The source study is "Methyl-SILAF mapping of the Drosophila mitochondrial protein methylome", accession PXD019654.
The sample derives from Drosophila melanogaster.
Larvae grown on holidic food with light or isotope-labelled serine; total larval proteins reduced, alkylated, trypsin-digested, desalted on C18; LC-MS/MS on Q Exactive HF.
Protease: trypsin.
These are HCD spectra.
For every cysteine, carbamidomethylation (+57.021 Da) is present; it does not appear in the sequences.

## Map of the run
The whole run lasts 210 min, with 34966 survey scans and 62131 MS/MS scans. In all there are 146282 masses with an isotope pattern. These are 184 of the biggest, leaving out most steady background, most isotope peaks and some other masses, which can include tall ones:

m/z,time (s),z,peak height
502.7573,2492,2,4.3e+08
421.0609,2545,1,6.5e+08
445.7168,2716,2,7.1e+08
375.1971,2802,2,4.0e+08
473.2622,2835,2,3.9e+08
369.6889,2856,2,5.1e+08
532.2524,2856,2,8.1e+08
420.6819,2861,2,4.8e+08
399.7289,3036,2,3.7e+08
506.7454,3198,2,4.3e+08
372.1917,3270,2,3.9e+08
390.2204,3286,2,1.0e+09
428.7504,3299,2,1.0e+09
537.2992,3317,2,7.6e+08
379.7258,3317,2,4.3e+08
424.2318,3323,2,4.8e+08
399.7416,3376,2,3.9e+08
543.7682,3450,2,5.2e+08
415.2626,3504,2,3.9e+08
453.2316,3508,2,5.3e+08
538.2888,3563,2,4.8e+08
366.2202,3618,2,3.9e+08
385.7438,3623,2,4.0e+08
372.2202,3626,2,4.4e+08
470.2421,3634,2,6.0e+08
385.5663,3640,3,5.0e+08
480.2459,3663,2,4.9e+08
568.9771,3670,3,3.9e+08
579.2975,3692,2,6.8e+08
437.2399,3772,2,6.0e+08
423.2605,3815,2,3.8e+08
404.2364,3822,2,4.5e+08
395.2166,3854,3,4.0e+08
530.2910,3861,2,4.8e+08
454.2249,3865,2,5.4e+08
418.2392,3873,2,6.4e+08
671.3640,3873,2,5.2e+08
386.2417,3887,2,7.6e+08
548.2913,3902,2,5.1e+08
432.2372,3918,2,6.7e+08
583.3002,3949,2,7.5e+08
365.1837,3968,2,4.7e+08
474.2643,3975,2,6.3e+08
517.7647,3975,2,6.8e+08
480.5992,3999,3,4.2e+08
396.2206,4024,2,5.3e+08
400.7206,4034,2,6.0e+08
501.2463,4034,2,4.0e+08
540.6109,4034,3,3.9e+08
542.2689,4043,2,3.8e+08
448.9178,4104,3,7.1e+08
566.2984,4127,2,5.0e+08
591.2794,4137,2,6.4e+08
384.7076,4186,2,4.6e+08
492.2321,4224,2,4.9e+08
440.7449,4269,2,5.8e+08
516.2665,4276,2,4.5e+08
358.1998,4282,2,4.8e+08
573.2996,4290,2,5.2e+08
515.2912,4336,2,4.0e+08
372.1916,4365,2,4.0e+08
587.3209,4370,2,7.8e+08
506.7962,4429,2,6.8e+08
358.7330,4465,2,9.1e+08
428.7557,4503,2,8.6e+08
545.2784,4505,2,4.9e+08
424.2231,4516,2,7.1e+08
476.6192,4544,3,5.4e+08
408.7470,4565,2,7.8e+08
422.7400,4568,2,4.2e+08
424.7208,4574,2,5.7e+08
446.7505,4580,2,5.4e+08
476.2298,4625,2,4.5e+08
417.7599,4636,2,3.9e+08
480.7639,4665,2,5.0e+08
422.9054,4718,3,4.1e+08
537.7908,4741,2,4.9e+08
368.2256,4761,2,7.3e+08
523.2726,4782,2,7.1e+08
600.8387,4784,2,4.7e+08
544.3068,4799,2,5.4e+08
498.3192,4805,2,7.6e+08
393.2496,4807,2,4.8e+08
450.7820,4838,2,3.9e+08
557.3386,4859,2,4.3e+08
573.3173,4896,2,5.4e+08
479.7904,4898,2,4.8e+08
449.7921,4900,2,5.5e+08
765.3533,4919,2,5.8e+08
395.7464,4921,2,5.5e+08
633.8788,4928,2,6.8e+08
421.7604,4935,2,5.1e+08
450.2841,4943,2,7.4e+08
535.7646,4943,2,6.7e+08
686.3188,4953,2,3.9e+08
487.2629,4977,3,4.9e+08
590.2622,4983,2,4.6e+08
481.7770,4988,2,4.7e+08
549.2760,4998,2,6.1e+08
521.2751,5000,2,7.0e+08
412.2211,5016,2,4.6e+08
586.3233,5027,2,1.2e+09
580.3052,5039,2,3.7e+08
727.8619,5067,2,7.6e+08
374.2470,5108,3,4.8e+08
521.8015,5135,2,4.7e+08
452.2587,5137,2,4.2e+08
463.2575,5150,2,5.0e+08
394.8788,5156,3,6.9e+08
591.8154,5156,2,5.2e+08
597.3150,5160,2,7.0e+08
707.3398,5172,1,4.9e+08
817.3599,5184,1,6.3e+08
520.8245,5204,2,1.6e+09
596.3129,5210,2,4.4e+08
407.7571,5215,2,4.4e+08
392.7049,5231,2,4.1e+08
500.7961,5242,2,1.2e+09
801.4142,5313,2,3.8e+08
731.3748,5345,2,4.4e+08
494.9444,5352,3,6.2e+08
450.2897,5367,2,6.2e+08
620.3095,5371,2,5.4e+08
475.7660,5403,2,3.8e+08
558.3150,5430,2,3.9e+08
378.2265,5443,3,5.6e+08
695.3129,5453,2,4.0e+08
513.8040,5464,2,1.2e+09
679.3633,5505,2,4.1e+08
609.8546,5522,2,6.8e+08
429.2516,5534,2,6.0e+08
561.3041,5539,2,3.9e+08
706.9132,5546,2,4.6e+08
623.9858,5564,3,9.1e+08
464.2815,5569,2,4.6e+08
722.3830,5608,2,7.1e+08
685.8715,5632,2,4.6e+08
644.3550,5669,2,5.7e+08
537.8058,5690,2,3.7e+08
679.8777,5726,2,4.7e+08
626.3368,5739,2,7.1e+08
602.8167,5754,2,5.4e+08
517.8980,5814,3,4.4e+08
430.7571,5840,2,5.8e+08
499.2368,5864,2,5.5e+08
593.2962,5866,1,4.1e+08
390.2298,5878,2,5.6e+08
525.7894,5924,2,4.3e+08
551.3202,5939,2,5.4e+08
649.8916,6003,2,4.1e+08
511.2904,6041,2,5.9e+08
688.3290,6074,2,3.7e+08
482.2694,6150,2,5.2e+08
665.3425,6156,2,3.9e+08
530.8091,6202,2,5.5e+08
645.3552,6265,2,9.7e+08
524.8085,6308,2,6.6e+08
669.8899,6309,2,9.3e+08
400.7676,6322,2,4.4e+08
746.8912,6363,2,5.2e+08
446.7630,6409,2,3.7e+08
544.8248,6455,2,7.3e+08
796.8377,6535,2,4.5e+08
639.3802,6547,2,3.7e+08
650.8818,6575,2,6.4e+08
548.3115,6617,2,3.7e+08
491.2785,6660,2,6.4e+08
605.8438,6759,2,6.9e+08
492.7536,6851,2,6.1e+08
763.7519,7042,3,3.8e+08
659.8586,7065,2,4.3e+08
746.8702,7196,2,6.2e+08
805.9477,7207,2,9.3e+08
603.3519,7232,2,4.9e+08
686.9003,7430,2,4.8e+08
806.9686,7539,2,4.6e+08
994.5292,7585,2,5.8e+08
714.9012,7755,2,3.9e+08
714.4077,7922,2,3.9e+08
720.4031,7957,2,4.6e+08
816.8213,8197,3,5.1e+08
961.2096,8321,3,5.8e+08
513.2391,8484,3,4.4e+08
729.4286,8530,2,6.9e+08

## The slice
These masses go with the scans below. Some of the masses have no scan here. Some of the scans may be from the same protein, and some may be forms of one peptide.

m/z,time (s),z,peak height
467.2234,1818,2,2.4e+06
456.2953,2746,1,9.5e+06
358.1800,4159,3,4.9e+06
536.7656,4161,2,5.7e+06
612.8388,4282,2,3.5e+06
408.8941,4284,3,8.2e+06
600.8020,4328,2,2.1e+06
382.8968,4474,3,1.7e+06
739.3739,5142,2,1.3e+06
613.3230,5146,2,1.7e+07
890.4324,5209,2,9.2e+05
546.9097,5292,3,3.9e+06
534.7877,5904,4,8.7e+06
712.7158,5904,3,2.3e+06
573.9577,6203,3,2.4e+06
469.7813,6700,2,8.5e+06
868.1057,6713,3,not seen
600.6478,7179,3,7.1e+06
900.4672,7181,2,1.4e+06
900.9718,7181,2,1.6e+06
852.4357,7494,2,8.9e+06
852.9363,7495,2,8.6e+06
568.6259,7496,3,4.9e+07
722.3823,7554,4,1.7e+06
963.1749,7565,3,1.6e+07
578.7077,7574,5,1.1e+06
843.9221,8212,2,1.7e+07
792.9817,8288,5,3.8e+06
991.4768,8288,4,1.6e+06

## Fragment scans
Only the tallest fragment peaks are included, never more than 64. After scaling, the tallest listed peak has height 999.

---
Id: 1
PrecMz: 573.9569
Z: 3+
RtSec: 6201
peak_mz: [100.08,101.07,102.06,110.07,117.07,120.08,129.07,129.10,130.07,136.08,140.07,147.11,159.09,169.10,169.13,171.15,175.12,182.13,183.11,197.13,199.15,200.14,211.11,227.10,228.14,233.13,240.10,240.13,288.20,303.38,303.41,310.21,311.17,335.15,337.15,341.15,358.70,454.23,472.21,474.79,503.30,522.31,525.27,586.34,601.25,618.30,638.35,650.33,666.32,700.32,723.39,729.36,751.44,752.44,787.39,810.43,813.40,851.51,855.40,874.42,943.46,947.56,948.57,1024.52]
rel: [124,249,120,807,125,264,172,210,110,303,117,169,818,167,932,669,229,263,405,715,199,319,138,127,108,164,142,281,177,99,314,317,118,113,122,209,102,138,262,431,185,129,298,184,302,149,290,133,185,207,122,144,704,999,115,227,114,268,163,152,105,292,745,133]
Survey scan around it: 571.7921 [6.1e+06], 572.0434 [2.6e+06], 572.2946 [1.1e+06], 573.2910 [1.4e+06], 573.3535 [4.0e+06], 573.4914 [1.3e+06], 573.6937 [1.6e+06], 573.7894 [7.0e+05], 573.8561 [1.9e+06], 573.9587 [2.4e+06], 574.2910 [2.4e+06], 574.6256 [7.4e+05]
Assignment: QVGSIFDVSHM[+15.9949]LQSR, probability 0.99
From: Aminomethyltransferase (Gcst, Q5BII9)
Labelled peaks: 110.07 is Imm-H; 200.14 is a2; 120.08 is Imm-F; 101.07 is a1; 175.12 is y1; 810.43 is y7-CH4SO; 503.30 is y4; 874.42 is y7; 618.30 is y10++; 729.36 is b7-H2O; 211.11 is b2-NH3; 650.33 is y5; 1024.52 is y9-CH4SO; 723.39 is y6-CH4SO; 787.39 is y6; 228.14 is b2
Probably co-isolated: VVPVLLGSAYK/2 at m/z 573.35, with 147.11 is y1; 199.15 is b2; 525.27 is y5; 638.35 is y6; 751.44 is y7; 947.56 is y9

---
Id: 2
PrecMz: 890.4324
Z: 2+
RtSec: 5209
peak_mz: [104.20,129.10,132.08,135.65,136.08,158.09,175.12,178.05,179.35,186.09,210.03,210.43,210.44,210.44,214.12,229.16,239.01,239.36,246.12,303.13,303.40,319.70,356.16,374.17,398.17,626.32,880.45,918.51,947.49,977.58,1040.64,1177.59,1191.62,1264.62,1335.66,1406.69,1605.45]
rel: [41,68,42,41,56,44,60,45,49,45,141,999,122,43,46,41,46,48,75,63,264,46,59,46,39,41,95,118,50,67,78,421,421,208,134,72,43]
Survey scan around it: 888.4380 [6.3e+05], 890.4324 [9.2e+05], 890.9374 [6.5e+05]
Assignment: STNAAASPAEGATISEFR, probability 0.90
From: Small ribosomal subunit protein mS29 (mRpS29, Q9W253)
Labelled peaks: 1177.59 is y11; 1264.62 is y12; 1335.66 is y13; 880.45 is y8; 1406.69 is y14; 303.13 is b3; 175.12 is y1; 356.16 is b4-H2O; 374.17 is b4; 214.12 is int. AAA; 158.09 is y1-NH3

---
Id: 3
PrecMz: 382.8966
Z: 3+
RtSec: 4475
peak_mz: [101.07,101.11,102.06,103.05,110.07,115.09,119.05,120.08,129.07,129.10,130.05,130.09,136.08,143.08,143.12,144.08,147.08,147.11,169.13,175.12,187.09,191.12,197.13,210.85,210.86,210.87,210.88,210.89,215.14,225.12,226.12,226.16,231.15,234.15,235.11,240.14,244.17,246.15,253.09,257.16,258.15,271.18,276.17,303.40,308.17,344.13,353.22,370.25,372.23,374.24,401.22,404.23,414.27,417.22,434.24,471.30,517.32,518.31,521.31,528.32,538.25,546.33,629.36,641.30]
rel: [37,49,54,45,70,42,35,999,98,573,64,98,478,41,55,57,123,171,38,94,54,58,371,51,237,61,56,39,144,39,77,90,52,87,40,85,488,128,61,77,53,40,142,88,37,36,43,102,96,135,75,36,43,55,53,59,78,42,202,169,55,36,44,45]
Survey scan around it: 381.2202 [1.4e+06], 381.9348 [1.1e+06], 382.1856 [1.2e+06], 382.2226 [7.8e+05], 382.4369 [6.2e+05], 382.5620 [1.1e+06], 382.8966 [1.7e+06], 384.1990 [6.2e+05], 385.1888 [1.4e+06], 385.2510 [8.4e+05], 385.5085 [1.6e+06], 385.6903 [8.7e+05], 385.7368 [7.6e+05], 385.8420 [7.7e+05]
Assignment: KQIFTGGGLPK with an M+1 precursor, probability 0.99
From: Small ribosomal subunit protein mS29 (mRpS29, Q9W253)
Labelled peaks: 120.08 is Imm-F; 129.10 is y1-H2O; 244.17 is y2; 147.11 is y1; 528.32 is y6; 370.25 is b3; 130.09 is y1-NH3; 226.16 is y2-H2O; 240.14 is b2-NH3; 517.32 is b4; 257.16 is b2; 471.30 is y5; 101.11 is a1; 629.36 is y7; 353.22 is b3-NH3; 414.27 is y4; 101.07 is Imm-Q

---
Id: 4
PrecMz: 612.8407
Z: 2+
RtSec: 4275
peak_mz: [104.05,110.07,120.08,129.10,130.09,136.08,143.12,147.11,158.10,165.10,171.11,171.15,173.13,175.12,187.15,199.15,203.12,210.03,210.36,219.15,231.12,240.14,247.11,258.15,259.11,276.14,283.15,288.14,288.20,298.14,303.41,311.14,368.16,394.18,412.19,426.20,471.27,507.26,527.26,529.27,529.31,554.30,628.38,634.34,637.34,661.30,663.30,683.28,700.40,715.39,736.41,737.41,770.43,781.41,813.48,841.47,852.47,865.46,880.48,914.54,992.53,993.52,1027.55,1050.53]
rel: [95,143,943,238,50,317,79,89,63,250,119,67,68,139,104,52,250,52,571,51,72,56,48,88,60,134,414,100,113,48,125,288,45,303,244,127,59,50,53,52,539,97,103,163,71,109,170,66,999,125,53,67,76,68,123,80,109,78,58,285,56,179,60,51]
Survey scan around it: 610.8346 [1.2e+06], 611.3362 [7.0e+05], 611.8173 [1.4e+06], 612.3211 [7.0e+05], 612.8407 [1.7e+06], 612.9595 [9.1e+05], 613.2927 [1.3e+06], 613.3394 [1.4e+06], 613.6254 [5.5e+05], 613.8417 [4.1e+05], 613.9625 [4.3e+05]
Assignment: FYTIPAEQKK, probability 0.90
From: Small ribosomal subunit protein mS29 (mRpS29, Q9W253)
Labelled peaks: 700.40 is y6; 120.08 is Imm-F; 283.15 is a2; 136.08 is Imm-Y; 394.18 is b3-H2O; 311.14 is b2; 914.54 is y8; 412.19 is b3; 129.10 is y1-H2O; 426.20 is int. PAEQ; 813.48 is y7; 554.30 is int. PAEQK; 147.11 is y1; 130.09 is y1-NH3; 507.26 is b4-H2O; 298.14 is int. PAE

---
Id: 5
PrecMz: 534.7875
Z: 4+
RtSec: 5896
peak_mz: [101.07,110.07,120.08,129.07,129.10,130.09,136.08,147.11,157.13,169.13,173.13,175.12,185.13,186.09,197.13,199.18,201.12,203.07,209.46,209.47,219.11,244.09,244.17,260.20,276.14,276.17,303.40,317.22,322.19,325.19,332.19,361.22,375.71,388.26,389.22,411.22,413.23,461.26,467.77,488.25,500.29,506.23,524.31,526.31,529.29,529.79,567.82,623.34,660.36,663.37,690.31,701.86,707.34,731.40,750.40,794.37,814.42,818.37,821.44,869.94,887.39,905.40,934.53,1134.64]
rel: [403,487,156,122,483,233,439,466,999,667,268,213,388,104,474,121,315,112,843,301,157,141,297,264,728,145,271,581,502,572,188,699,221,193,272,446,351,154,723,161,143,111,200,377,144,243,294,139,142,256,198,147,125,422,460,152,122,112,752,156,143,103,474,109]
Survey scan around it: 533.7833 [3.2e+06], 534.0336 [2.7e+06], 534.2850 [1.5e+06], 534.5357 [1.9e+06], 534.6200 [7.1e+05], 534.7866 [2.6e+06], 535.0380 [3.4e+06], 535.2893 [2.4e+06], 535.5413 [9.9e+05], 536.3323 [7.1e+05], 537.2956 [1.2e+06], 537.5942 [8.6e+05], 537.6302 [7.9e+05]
Assignment: ALPVQYSDQSIIASHLHTR, probability 0.99
From: Aminomethyltransferase (Gcst, Q5BII9)
Labelled peaks: 157.13 is a2; 821.44 is y7; 467.77 is y8++; 325.19 is int. PVQ; 110.07 is Imm-H; 934.53 is y8; 750.40 is y6; 411.22 is y7++; 136.08 is Imm-Y; 101.07 is Imm-Q; 185.13 is b2; 526.31 is y4; 413.23 is y3; 567.82 is y10++; 663.37 is y5; 375.71 is y6++; 175.12 is y1; 524.31 is y9++; 690.31 is int. PVQYSD; 332.19 is y5++; 488.25 is int. PVQY; 869.94 is y15-NH3++; 276.17 is y2; 623.34 is y11-NH3++; 814.42 is y14++; 1134.64 is y10

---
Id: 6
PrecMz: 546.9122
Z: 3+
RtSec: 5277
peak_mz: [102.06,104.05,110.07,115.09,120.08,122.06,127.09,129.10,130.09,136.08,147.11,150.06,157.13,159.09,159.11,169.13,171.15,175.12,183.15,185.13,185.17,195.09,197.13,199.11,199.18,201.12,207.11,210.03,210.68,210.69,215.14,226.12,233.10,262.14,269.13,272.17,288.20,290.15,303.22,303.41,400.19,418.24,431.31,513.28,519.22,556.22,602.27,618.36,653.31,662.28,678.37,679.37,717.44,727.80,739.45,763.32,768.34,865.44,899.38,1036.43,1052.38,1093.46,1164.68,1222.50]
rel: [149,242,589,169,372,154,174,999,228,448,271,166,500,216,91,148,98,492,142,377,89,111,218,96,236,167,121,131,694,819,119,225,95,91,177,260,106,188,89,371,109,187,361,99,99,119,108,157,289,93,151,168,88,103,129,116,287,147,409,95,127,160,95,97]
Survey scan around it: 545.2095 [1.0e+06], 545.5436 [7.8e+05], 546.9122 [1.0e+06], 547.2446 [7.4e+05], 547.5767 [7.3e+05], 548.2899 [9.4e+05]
Assignment: IAMTEGHMDSYMPR, probability 0.99
From: Small ribosomal subunit protein mS29 (mRpS29, Q9W253)
Labelled peaks: 110.07 is Imm-H; 157.13 is a2; 175.12 is y1; 136.08 is Imm-Y; 899.38 is y7; 185.13 is b2; 653.31 is y5; 768.34 is y6; 272.17 is y2; 104.05 is Imm-M; 1093.46 is y9; 102.06 is Imm-E; 763.32 is y13++; 727.80 is y12++; 1222.50 is y10; 1036.43 is y8; 662.28 is y11++

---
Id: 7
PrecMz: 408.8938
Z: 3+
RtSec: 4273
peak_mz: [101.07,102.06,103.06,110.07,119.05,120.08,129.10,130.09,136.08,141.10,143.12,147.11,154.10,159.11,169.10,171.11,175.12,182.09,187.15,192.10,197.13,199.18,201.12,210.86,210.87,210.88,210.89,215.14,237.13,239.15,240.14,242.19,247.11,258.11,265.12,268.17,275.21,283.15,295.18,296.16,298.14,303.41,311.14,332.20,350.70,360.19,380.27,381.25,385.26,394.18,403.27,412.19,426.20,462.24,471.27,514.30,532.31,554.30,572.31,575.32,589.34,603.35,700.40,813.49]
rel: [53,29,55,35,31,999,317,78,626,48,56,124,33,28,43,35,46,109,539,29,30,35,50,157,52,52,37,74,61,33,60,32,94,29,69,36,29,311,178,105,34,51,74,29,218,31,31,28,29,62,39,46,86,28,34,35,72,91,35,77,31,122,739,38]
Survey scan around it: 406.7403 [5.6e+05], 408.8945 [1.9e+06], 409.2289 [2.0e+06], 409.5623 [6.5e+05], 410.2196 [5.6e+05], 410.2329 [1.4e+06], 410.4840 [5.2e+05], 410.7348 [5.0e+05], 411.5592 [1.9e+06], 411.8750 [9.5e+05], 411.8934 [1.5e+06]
Same neutral mass as scan 4, in a different charge state and at about the same time. The peaks in common include that scan's b2, b3, y1, y6 and y7.
Assignment: FYTIPAEQKK, probability 0.99
From: Small ribosomal subunit protein mS29 (mRpS29, Q9W253)
Labelled peaks: 120.08 is Imm-F; 700.40 is y6; 136.08 is Imm-Y; 187.15 is int. TI-CO; 129.10 is y1-H2O; 283.15 is a2; 350.70 is y6++; 147.11 is y1; 603.35 is y5; 247.11 is int. YT-H2O; 554.30 is int. PAEQK; 426.20 is int. PAEQ; 130.09 is y1-NH3; 215.14 is int. TI; 311.14 is b2; 532.31 is y4; 265.12 is int. YT; 394.18 is b3-H2O; 237.13 is int. YT-CO; 101.07 is Imm-Q; 141.10 is int. PA-CO; 412.19 is b3; 169.10 is int. PA; 403.27 is y3; 813.49 is y7; 514.30 is y4-H2O; 298.14 is int. PAE; 197.13 is int. TI-H2O; 258.11 is int. EQ; 275.21 is y2; 102.06 is Imm-E; 385.26 is y3-H2O

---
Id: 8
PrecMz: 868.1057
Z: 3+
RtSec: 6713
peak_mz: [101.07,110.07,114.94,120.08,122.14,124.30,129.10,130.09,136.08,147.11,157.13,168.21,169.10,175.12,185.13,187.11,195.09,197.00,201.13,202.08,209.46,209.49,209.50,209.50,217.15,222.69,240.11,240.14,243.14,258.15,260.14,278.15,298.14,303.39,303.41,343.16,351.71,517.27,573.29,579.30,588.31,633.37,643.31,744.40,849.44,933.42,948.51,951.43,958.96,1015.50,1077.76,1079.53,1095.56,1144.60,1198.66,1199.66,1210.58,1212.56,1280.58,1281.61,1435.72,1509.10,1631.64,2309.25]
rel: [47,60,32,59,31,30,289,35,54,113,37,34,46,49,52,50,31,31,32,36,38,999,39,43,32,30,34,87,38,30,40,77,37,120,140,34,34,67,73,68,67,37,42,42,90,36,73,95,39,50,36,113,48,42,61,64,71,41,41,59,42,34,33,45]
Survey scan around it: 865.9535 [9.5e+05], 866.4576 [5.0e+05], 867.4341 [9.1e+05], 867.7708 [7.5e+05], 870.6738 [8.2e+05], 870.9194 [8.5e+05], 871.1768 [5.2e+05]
Assignment: VSEKELYVVSNAAMKEQDMGIMK with an M+2 precursor, probability 0.98
From: Aminomethyltransferase (Gcst, Q5BII9)
Labelled peaks: 129.10 is y1-H2O; 147.11 is y1; 1079.53 is y9; 951.43 is y8; 849.44 is b7; 278.15 is y2; 573.29 is b5; 948.51 is b8; 1210.58 is y10; 579.30 is y5; 1281.61 is y11; 136.08 is Imm-Y; 187.11 is b2; 101.07 is Imm-Q; 169.10 is b2-H2O; 260.14 is y2-H2O; 298.14 is b3-H2O; 933.42 is y8-H2O; 130.09 is y1-NH3

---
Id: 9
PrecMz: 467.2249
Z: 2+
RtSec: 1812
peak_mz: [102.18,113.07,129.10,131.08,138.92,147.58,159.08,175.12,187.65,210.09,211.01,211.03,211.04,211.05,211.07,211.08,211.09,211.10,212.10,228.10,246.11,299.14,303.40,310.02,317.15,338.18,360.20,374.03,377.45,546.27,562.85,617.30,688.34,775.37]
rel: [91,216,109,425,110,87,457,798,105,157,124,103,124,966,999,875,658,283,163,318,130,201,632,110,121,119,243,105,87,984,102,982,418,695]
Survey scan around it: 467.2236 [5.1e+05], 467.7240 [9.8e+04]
Assignment: ASSAAGEGQR, probability 0.99
From: Aminomethyltransferase (Gcst, Q5BII9)
Labelled peaks: 546.27 is y5; 617.30 is y6; 175.12 is y1; 775.37 is y8; 159.08 is b2; 131.08 is a2; 688.34 is y7; 228.10 is b3-H2O; 360.20 is y3; 299.14 is b4-H2O; 246.11 is b3; 317.15 is b4

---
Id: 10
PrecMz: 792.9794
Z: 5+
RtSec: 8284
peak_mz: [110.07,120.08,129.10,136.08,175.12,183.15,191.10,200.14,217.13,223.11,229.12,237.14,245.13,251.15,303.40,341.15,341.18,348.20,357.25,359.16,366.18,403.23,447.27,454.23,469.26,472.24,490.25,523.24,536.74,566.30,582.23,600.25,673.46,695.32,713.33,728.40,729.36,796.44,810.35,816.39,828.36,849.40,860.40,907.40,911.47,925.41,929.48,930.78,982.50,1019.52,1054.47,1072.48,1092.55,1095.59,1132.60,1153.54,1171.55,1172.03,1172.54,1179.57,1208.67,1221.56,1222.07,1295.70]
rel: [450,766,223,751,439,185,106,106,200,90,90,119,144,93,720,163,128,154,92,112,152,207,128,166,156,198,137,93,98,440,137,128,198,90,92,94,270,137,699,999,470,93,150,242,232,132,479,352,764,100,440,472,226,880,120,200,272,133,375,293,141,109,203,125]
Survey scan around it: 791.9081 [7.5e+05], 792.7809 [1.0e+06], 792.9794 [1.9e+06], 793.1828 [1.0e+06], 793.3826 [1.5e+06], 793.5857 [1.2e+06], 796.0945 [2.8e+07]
Assignment: EGFEHLDPFVPIHVEN[+0.9840]YTDKEFHSYISYYLDR, probability 0.50; EGFEHLDPFVPIHVENYTDKEFHSYISYYLDR with an M+1 precursor, probability 0.40
From: Small ribosomal subunit protein mS29 (mRpS29, Q9W253)
Labelled peaks, assuming the first: 816.39 is y6; 120.08 is Imm-F; 136.08 is Imm-Y; 810.35 is b7-H2O; 929.48 is y7; 1072.48 is b9; 828.36 is b7; 110.07 is Imm-H; 1054.47 is b9-H2O; 566.30 is y4; 175.12 is y1; 1172.54 is y18++; 930.78 is y22+++; 1179.57 is y9; 1171.55 is b10; 729.36 is y5; 907.40 is b8-H2O; 911.47 is y7-H2O; 1092.55 is y8; 403.23 is y3; 1222.07 is y19++; 1153.54 is b10-H2O; 217.13 is int. PF-CO; 348.20 is int. PIH; 366.18 is int. HLD; 245.13 is int. PF; 582.23 is b5-H2O; 925.41 is b8; 447.27 is int. VPIH; 600.25 is b5; 237.14 is int. HV; 536.74 is b9++; 251.15 is int. HL; 713.33 is b6; 695.32 is b6-H2O; 229.12 is int. LD

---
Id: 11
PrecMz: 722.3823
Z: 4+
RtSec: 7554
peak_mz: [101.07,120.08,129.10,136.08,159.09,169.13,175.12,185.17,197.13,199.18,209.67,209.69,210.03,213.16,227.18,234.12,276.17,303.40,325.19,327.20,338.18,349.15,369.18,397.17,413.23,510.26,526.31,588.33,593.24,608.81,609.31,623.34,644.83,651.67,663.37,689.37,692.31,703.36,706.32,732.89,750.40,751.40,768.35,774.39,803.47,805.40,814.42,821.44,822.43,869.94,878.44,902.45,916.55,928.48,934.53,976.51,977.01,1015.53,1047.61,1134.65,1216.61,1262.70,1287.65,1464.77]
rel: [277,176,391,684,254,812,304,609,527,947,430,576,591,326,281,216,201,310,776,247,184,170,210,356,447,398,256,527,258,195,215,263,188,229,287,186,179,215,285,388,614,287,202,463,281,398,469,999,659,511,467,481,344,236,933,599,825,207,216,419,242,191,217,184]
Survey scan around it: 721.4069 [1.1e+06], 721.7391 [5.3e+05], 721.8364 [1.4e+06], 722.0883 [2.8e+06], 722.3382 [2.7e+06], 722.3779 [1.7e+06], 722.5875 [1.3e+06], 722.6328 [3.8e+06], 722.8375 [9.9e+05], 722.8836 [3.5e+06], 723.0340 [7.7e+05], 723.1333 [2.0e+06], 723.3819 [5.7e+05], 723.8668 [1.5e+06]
Relative to scan 5, this peptide measures about 750.38 Da heavier. Shared peaks include that scan's y3, y4, y5, y6, y7, y8, y10 and y14++.
Assignment: IVNFGGYALPVQYSDQSIIASHLHTR, probability 0.99
From: Aminomethyltransferase (Gcst, Q5BII9)
Labelled peaks: 821.44 is y7; 199.18 is int. II-CO; 934.53 is y8; 977.01 is y17++ M+1; 169.13 is int. PV-CO; 325.19 is int. PVQ; 136.08 is Imm-Y; 750.40 is y6; 185.17 is a2; 976.51 is y17++; 197.13 is int. PV; 869.94 is y15-NH3++; 814.42 is y14++; 878.44 is y15++; 413.23 is y3; 1134.65 is y10; 805.40 is b8-NH3; 732.89 is y13++; 213.16 is b2; 175.12 is y1; 663.37 is y5; 227.18 is int. II; 101.07 is Imm-Q; 623.34 is y11-NH3++; 526.31 is y4; 327.20 is b3; 1047.61 is y9; 1015.53 is b10-NH3; 276.17 is y2; 1262.70 is y11; 689.37 is y12++; 1464.77 is y13; 338.18 is int. SHL; 120.08 is Imm-F; 349.15 is int. GGYA

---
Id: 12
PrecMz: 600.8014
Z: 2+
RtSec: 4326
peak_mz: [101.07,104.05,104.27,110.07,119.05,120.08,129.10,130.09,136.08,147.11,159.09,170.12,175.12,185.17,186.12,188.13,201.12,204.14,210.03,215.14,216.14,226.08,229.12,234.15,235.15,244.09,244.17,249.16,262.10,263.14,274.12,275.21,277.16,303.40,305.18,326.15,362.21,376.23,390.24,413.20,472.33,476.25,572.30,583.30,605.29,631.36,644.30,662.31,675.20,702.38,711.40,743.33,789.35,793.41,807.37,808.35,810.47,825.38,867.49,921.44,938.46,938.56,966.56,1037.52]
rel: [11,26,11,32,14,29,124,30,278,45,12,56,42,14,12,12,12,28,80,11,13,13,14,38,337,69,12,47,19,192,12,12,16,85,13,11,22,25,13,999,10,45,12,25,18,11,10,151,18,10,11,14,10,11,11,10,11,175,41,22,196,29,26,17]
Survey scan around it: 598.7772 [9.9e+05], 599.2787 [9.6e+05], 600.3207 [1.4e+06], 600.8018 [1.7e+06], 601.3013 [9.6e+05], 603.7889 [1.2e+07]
Assignment: YVLYGENGTGK, probability 0.99
From: Small ribosomal subunit protein mS29 (mRpS29, Q9W253)
Labelled peaks: 235.15 is a2; 136.08 is Imm-Y; 938.46 is y9; 263.14 is b2; 825.38 is y8; 662.31 is y7; 129.10 is y1-H2O; 249.16 is int. LY-CO; 476.25 is y5; 147.11 is y1; 130.09 is y1-NH3; 204.14 is y2; 376.23 is b3; 362.21 is y4; 921.44 is y9-NH3; 605.29 is y6; 277.16 is int. LY; 305.18 is y3; 186.12 is y2-H2O; 807.37 is y8-H2O; 644.30 is y7-H2O; 808.35 is y8-NH3
Probably co-isolated: CIRPALVGVSK/2 at m/z 600.35, with 234.15 is y2; 274.12 is b2; 390.24 is y4; 711.40 is b6; 810.47 is b7; 867.49 is b8; 966.56 is b9

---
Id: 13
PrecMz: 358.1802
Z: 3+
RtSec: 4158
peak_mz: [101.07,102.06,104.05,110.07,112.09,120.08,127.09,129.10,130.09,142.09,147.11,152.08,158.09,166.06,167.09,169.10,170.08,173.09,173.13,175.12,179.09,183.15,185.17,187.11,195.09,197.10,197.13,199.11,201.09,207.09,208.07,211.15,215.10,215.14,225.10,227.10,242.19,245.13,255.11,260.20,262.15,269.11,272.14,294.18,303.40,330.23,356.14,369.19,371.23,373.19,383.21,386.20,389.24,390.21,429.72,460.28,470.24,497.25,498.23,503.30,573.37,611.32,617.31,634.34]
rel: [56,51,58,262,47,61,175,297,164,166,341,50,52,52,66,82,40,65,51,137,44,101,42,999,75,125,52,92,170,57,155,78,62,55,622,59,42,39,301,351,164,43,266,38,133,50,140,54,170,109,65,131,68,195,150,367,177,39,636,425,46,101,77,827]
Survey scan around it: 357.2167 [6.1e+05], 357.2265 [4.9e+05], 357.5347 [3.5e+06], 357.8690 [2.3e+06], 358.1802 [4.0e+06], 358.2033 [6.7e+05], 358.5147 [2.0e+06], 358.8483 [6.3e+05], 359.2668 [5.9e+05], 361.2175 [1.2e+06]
Assignment: DVSHMLQSR, probability 0.99
From: Aminomethyltransferase (Gcst, Q5BII9)
Labelled peaks: 187.11 is a2; 634.34 is y5; 503.30 is y4; 110.07 is Imm-H; 390.21 is y3; 262.15 is y2; 429.72 is y7++; 356.14 is int. SHM; 175.12 is y1; 386.20 is y6++; 373.19 is y3-NH3; 617.31 is y5-NH3; 215.10 is b2; 104.05 is Imm-M; 101.07 is Imm-Q; 158.09 is y1-NH3; 112.09 is Imm-R-NH3; 245.13 is y2-NH3

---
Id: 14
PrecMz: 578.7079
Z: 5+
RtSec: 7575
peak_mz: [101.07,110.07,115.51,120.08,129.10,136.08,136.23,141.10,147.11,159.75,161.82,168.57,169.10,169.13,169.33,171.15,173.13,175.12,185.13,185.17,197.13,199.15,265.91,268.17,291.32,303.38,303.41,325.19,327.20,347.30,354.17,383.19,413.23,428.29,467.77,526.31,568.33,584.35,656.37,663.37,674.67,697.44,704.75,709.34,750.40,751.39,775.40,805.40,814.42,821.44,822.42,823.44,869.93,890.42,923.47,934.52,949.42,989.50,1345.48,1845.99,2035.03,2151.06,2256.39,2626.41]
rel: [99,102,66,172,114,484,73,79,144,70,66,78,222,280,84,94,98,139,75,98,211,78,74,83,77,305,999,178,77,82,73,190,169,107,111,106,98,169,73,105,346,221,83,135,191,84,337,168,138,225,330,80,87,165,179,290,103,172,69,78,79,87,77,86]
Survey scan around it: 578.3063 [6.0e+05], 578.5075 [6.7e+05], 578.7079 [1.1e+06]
Assignment: IVNFGGYALPVQYSDQSIIASHLHTR with an M+3 precursor, probability 0.90
From: Aminomethyltransferase (Gcst, Q5BII9)
Labelled peaks: 136.08 is Imm-Y; 822.42 is b8; 934.52 is y8; 821.44 is y7; 750.40 is y6; 325.19 is int. PVQ; 120.08 is Imm-F; 413.23 is y3; 805.40 is b8-NH3; 175.12 is y1; 814.42 is y14++; 467.77 is y8++; 526.31 is y4; 663.37 is y5; 110.07 is Imm-H; 101.07 is Imm-Q; 185.17 is a2; 869.93 is y15-NH3++; 751.39 is b7; 327.20 is b3

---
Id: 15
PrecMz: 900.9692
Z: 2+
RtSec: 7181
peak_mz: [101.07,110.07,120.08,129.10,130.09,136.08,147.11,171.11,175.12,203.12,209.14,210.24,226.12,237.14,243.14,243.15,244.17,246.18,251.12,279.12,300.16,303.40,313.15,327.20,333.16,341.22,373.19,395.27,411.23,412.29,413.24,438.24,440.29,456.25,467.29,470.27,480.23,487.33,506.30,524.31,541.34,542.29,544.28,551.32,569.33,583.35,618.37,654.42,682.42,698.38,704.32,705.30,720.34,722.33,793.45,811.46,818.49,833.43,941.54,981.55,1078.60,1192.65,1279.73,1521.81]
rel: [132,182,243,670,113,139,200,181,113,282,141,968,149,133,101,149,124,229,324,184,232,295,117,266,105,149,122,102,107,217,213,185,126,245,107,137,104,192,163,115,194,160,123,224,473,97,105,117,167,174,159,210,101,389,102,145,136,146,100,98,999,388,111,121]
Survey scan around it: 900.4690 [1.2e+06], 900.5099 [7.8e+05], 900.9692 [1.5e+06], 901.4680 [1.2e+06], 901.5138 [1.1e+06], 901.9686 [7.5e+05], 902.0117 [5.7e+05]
Assignment: FMSNKNPYSLMQLVK with an M+1 precursor, probability 0.99
From: Small ribosomal subunit protein mS29 (mRpS29, Q9W253)
Labelled peaks: 1078.60 is y9; 129.10 is y1-H2O; 722.33 is b6; 1192.65 is y10; 251.12 is a2; 120.08 is Imm-F; 246.18 is y2; 705.30 is b6-NH3; 147.11 is y1; 487.33 is y4; 279.12 is b2; 704.32 is b6-H2O; 341.22 is int. QLV; 136.08 is Imm-Y; 818.49 is y7; 101.07 is Imm-Q; 373.19 is int. LMQ; 1521.81 is y13; 130.09 is y1-NH3; 618.37 is y5; 720.34 is int. PYSLMQ; 981.55 is y8

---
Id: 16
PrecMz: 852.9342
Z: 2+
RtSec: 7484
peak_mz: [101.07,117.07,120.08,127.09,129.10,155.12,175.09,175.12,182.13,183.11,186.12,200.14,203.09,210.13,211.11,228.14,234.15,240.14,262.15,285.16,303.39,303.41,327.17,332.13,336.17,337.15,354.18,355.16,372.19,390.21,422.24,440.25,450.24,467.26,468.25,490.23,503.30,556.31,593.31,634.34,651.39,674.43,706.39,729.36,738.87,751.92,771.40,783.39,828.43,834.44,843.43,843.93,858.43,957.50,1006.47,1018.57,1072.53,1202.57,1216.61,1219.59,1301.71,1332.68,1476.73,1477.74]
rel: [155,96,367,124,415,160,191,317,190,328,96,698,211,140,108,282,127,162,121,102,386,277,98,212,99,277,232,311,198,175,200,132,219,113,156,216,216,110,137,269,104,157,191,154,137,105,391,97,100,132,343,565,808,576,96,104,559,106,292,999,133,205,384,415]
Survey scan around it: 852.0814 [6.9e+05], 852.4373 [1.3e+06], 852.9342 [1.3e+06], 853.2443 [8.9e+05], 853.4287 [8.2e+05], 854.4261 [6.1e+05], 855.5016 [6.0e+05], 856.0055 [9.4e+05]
Assignment: QVGSIFDVSHMLQSR with an M+1 precursor, probability 0.99
From: Aminomethyltransferase (Gcst, Q5BII9)
Labelled peaks: 1219.59 is y10; 858.43 is y7; 200.14 is a2; 957.50 is y8; 843.93 is parent-NH3++; 1072.53 is y9; 1477.74 is y13 M+1; 771.40 is y6; 1476.73 is y13; 120.08 is Imm-F; 843.43 is parent-H2O++; 175.12 is y1; 355.16 is b4-NH3; 228.14 is b2; 634.34 is y5; 354.18 is b4-H2O; 503.30 is y4; 1332.68 is y11; 372.19 is b4; 390.21 is y3; 468.25 is b5-NH3; 101.07 is a1; 729.36 is b7-H2O; 210.13 is b2-H2O; 738.87 is y13++; 262.15 is y2; 467.26 is b5-H2O; 211.11 is b2-NH3; 1202.57 is y10-NH3; 285.16 is b3; 828.43 is b8-H2O

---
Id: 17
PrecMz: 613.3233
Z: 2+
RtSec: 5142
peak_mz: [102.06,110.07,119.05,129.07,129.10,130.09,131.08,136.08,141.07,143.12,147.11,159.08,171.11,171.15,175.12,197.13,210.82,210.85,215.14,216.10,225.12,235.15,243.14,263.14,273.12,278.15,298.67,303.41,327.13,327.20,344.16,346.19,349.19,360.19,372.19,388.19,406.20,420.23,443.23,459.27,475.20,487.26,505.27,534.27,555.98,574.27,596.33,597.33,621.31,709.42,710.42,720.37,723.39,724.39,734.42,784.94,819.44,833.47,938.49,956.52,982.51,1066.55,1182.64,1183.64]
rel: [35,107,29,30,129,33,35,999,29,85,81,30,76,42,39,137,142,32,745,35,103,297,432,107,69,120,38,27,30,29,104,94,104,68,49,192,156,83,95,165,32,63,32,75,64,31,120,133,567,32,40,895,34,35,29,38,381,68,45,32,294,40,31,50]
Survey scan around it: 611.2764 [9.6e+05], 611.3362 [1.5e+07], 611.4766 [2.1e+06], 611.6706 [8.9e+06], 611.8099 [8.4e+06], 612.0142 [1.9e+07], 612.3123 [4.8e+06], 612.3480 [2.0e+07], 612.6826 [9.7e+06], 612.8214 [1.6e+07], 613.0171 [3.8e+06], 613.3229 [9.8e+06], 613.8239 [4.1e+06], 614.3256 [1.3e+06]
Assignment: ELYVVSNAAMK with an M+1 precursor, probability 0.99
From: Aminomethyltransferase (Gcst, Q5BII9)
Labelled peaks: 136.08 is Imm-Y; 720.37 is y7; 215.14 is a2; 621.31 is y6; 243.14 is b2; 819.44 is y8; 235.15 is int. YV-CO; 982.51 is y9; 388.19 is b3-H2O; 406.20 is b3; 129.10 is y1-H2O; 278.15 is y2; 263.14 is int. YV; 344.16 is int. SNAA; 349.19 is y3; 225.12 is b2-H2O; 420.23 is y4; 147.11 is y1; 534.27 is y5; 273.12 is int. SNA; 487.26 is b4-H2O; 372.19 is int. VSNA; 102.06 is a1; 130.09 is y1-NH3; 505.27 is b4

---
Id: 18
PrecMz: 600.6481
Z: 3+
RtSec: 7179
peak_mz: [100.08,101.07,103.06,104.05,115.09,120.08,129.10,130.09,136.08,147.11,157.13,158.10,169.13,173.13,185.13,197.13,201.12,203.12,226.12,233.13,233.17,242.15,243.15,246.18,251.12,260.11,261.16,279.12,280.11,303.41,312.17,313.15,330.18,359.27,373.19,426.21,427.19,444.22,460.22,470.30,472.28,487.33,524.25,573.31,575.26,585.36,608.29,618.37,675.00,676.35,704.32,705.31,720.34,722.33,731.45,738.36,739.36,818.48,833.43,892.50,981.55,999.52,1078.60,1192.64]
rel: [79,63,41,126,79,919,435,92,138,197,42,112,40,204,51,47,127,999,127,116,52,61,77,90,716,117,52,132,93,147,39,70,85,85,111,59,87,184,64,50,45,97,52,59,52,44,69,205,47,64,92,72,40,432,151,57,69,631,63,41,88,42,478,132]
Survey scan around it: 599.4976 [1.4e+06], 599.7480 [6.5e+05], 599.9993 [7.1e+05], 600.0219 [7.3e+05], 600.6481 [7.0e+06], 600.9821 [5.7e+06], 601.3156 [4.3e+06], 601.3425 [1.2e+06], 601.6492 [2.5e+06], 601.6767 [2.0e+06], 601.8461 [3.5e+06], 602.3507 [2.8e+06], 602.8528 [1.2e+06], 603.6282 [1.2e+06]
Assignment: FMSNKNPYSLMQLVK, probability 0.99
From: Small ribosomal subunit protein mS29 (mRpS29, Q9W253)
Labelled peaks: 120.08 is Imm-F; 251.12 is a2; 818.48 is y7; 1078.60 is y9; 129.10 is y1-H2O; 722.33 is b6; 618.37 is y5; 173.13 is int. SL-CO; 147.11 is y1; 444.22 is int. SNKN; 731.45 is y6; 136.08 is Imm-Y; 279.12 is b2; 1192.64 is y10; 201.12 is int. SL; 104.05 is Imm-M; 260.11 is int. MQ; 373.19 is int. LMQ; 487.33 is y4; 704.32 is b6-H2O; 130.09 is y1-NH3; 246.18 is y2; 981.55 is y8; 330.18 is int. SNK; 359.27 is y3; 243.15 is int. NK; 705.31 is b6-NH3; 608.29 is b5; 460.22 is int. SLMQ; 101.07 is Imm-Q; 242.15 is int. QL; 470.30 is y4-NH3; 720.34 is int. PYSLMQ; 312.17 is int. SNK-H2O

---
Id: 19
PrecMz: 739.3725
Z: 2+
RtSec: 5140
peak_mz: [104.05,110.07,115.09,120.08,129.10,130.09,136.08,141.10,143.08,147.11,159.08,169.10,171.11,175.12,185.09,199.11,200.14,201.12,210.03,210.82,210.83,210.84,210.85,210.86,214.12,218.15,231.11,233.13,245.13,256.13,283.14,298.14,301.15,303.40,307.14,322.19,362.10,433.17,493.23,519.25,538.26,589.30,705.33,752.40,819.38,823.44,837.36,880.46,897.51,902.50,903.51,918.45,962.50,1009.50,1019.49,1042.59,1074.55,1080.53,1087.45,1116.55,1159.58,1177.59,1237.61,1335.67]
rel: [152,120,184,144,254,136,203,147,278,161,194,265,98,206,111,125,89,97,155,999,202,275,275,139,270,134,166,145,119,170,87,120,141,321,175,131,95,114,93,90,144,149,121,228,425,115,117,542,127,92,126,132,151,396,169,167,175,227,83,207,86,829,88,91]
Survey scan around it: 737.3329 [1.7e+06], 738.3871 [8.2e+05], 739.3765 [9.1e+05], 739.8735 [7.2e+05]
Compared with scan 2, the neutral mass is about 302.12 Da lighter. The peaks in common include that scan's y1, y8, y11 and y13.
Assignment: AAASPAEGATISEFR, probability 0.99
From: Small ribosomal subunit protein mS29 (mRpS29, Q9W253)
Labelled peaks: 1177.59 is y11; 880.46 is y8; 1009.50 is y9; 143.08 is b2; 214.12 is b3; 752.40 is y6; 1080.53 is y10; 175.12 is y1; 115.09 is a2; 256.13 is int. ASP; 589.30 is y11++; 120.08 is Imm-F; 538.26 is y4; 301.15 is b4; 322.19 is y2; 298.14 is int. PAE; 823.44 is y7; 1335.67 is y13; 283.14 is b4-H2O; 1159.58 is y11-H2O

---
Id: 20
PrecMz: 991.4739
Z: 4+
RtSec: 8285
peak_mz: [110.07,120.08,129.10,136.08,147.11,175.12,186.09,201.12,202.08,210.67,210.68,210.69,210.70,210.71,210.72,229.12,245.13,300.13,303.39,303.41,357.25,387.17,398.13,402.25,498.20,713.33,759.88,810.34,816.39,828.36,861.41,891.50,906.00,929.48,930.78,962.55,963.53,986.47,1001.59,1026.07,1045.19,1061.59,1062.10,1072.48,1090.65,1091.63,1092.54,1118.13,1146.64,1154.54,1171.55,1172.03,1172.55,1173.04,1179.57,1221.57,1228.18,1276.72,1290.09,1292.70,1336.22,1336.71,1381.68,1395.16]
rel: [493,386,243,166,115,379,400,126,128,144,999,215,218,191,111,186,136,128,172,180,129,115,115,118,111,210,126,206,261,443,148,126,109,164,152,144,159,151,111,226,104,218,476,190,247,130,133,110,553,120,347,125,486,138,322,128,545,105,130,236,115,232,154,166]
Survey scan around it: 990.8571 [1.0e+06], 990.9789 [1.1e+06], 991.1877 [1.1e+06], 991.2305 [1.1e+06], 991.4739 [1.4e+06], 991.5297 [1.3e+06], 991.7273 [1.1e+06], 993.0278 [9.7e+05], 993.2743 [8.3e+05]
Assignment: EGFEHLDPFVPIHVENYTDKEFHSYISYYLDR with an M+3 precursor, probability 0.90
From: Small ribosomal subunit protein mS29 (mRpS29, Q9W253)
Labelled peaks: 110.07 is Imm-H; 1172.55 is b10 M+1; 828.36 is b7; 120.08 is Imm-F; 175.12 is y1; 1171.55 is b10; 1179.57 is y9; 816.39 is y6; 713.33 is b6; 810.34 is b7-H2O; 1072.48 is b9; 136.08 is Imm-Y; 1395.16 is y22++; 929.48 is y7; 1381.68 is b12; 986.47 is parent-NH3++++; 1092.54 is y8; 1290.09 is y20++; 1221.57 is y19++; 759.88 is b13++; 1172.03 is y18++

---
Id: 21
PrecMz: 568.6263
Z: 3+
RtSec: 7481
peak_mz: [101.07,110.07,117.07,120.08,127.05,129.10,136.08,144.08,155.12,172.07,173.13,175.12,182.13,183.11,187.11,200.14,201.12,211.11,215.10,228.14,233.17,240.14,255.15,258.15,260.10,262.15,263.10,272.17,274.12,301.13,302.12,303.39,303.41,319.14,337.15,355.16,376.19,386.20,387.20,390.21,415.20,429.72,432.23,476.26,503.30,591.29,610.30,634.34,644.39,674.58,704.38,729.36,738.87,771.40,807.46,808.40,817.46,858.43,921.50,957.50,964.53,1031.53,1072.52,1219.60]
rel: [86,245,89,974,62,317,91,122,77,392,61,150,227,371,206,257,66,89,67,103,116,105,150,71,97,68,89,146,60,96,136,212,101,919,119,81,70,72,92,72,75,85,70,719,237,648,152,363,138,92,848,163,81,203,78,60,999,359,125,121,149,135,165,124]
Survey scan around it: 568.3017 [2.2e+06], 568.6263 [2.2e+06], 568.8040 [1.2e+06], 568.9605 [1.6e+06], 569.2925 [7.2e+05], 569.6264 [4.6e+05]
Compared with scan 1, this peptide measures about 15.99 Da lighter. Shared peaks include that scan's b2, y1 and y4. Shifted by that mass, divided by the ion's charge: that scan's y5 to 634.34, y6 to 771.40, y7 to 858.43, y10++ to 610.30.
Assignment: QVGSIFDVSHMLQSR, probability 0.99
From: Aminomethyltransferase (Gcst, Q5BII9)
Labelled peaks: 120.08 is Imm-F; 634.34 is y5; 858.43 is y7; 200.14 is a2; 110.07 is Imm-H; 503.30 is y4; 771.40 is y6; 1072.52 is y9; 729.36 is b7-H2O; 610.30 is y10++; 175.12 is y1; 1219.60 is y10; 957.50 is y8; 240.14 is int. GSI-H2O; 228.14 is b2; 211.11 is b2-NH3; 101.07 is a1; 429.72 is y7++; 355.16 is b4-NH3; 738.87 is y13++; 386.20 is y6++; 390.21 is y3; 258.15 is int. GSI; 376.19 is int. IFD; 262.15 is y2

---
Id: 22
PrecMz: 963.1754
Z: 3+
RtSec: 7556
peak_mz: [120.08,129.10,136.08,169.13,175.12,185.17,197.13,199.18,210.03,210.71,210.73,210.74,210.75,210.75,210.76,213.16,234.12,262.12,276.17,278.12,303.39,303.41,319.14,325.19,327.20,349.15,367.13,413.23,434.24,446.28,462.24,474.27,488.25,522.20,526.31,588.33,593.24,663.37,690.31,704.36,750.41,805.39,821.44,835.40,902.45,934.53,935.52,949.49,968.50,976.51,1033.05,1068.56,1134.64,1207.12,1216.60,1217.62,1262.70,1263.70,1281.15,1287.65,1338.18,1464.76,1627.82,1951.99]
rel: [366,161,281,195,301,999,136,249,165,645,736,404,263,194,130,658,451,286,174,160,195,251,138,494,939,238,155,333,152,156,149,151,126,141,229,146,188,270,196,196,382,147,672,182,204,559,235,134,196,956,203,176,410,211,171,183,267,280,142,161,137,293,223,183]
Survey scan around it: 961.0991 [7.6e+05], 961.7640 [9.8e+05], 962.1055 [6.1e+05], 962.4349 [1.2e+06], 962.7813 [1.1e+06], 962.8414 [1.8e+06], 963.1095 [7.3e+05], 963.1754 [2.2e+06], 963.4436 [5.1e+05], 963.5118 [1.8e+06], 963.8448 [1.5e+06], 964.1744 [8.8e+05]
Assignment: IVNFGGYALPVQYSDQSIIASHLHTR with an M+1 precursor, probability 0.99
From: Aminomethyltransferase (Gcst, Q5BII9)
Labelled peaks: 185.17 is a2; 976.51 is y17++; 327.20 is b3; 821.44 is y7; 213.16 is b2; 934.53 is y8; 325.19 is int. PVQ; 234.12 is int. NF-CO; 1134.64 is y10; 750.41 is y6; 120.08 is Imm-F; 413.23 is y3; 175.12 is y1; 1464.76 is y13; 262.12 is int. NF; 136.08 is Imm-Y; 1263.70 is y11 M+1; 663.37 is y5; 1262.70 is y11; 349.15 is int. GGYA; 526.31 is y4; 1627.82 is y14; 1207.12 is y22++; 1033.05 is y18++; 690.31 is int. PVQYSD; 169.13 is int. PV-CO; 1951.99 is y17; 1068.56 is y19++; 276.17 is y2; 278.12 is int. GGY; 446.28 is a4; 474.27 is b4; 805.39 is b8-NH3; 319.14 is int. NFG; 197.13 is int. PV; 488.25 is int. PVQY

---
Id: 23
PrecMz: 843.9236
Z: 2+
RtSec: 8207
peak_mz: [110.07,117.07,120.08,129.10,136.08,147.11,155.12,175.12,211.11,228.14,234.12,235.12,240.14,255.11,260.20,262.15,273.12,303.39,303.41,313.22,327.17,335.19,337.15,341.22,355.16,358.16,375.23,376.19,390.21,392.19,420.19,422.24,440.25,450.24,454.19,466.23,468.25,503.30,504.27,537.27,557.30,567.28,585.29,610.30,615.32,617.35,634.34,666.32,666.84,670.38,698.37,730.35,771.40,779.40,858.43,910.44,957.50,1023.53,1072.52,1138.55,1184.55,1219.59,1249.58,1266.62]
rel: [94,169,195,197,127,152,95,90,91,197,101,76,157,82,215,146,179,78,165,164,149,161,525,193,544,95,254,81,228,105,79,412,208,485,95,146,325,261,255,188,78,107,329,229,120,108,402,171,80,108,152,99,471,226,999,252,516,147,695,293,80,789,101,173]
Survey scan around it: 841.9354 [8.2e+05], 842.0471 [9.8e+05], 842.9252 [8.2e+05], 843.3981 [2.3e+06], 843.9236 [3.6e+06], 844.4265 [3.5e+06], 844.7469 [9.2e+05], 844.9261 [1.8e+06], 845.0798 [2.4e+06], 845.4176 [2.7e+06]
Relative to scan 21, the neutral mass is about 17.02 Da lighter. The peaks in common include scan 21's y4, y5, y6, y7, y8, y9, y10 and y10++. Moved by the same mass: scan 21's b2 to 211.11.
Assignment: [-17.0265]-QVGSIFDVSHMLQSR, probability 0.99
From: Aminomethyltransferase (Gcst, Q5BII9)
Labelled peaks: 858.43 is y7; 1219.59 is y10; 1072.52 is y9; 355.16 is b4; 337.15 is b4-H2O; 957.50 is y8; 450.24 is b5-H2O; 771.40 is y6; 634.34 is y5; 468.25 is b5; 503.30 is y4; 610.30 is y10++; 390.21 is y3; 779.40 is y14-H2O++; 440.25 is a5; 120.08 is Imm-F; 240.14 is a3; 327.17 is a4; 262.15 is y2; 615.32 is b6; 730.35 is b7; 110.07 is Imm-H; 211.11 is b2; 175.12 is y1; 376.19 is int. IFD; 1184.55 is b11; 666.84 is y11++
Probably co-isolated: ASNFQDLMLEAMSTK/2 at m/z 843.40, with 147.11 is y1; 273.12 is b3; 335.19 is y3; 420.19 is b4; 466.23 is y4; 537.27 is y5; 666.32 is y6; 910.44 is y8; 1023.53 is y9; 1138.55 is y10; 1266.62 is y11

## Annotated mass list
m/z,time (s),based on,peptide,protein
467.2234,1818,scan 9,ASSAAGEGQR,Gcst
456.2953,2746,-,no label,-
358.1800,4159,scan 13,DVSHMLQSR,Gcst
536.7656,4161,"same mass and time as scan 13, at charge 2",DVSHMLQSR,Gcst
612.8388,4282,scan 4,FYTIPAEQKK,mRpS29
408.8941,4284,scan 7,FYTIPAEQKK,mRpS29
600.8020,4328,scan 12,YVLYGENGTGK,mRpS29
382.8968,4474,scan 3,KQIFTGGGLPK with an M+1 precursor,mRpS29
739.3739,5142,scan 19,AAASPAEGATISEFR,mRpS29
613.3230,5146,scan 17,ELYVVSNAAMK with an M+1 precursor,Gcst
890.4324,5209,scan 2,STNAAASPAEGATISEFR,mRpS29
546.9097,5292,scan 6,IAMTEGHMDSYMPR,mRpS29
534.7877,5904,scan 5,ALPVQYSDQSIIASHLHTR,Gcst
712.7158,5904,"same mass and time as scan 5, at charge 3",ALPVQYSDQSIIASHLHTR,Gcst
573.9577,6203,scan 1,QVGSIFDVSHM[+15.9949]LQSR,Gcst
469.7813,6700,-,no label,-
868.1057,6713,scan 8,VSEKELYVVSNAAMKEQDMGIMK with an M+2 precursor,Gcst
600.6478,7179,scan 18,FMSNKNPYSLMQLVK,mRpS29
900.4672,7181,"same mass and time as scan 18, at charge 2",FMSNKNPYSLMQLVK,mRpS29
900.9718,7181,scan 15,FMSNKNPYSLMQLVK with an M+1 precursor,mRpS29
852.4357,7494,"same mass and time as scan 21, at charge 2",QVGSIFDVSHMLQSR,Gcst
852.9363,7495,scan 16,QVGSIFDVSHMLQSR with an M+1 precursor,Gcst
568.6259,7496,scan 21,QVGSIFDVSHMLQSR,Gcst
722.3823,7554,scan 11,IVNFGGYALPVQYSDQSIIASHLHTR,Gcst
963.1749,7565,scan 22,IVNFGGYALPVQYSDQSIIASHLHTR with an M+1 precursor,Gcst
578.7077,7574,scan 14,IVNFGGYALPVQYSDQSIIASHLHTR with an M+3 precursor,Gcst
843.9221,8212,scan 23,[-17.0265]-QVGSIFDVSHMLQSR,Gcst
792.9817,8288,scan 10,EGFEHLDPFVPIHVEN[+0.9840]YTDKEFHSYISYYLDR (uncertain),mRpS29
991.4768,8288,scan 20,EGFEHLDPFVPIHVENYTDKEFHSYISYYLDR with an M+3 precursor,mRpS29

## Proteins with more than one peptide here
- Scans 1, 5, 8, 9, 11, 13, 14, 16, 17, 21, 22 and 23: 7 peptides of Aminomethyltransferase (Gcst, Q5BII9). These scans cover residues 22-31, 45-85 and 132-154 of its 409 residues.
- Scans 2, 3, 4, 6, 7, 10, 12, 15, 18, 19 and 20: 8 peptides of Small ribosomal subunit protein mS29 (mRpS29, Q9W253). These scans cover residues 26-43, 60-79, 118-128, 310-323, 329-360 and 376-390 of its 392 residues.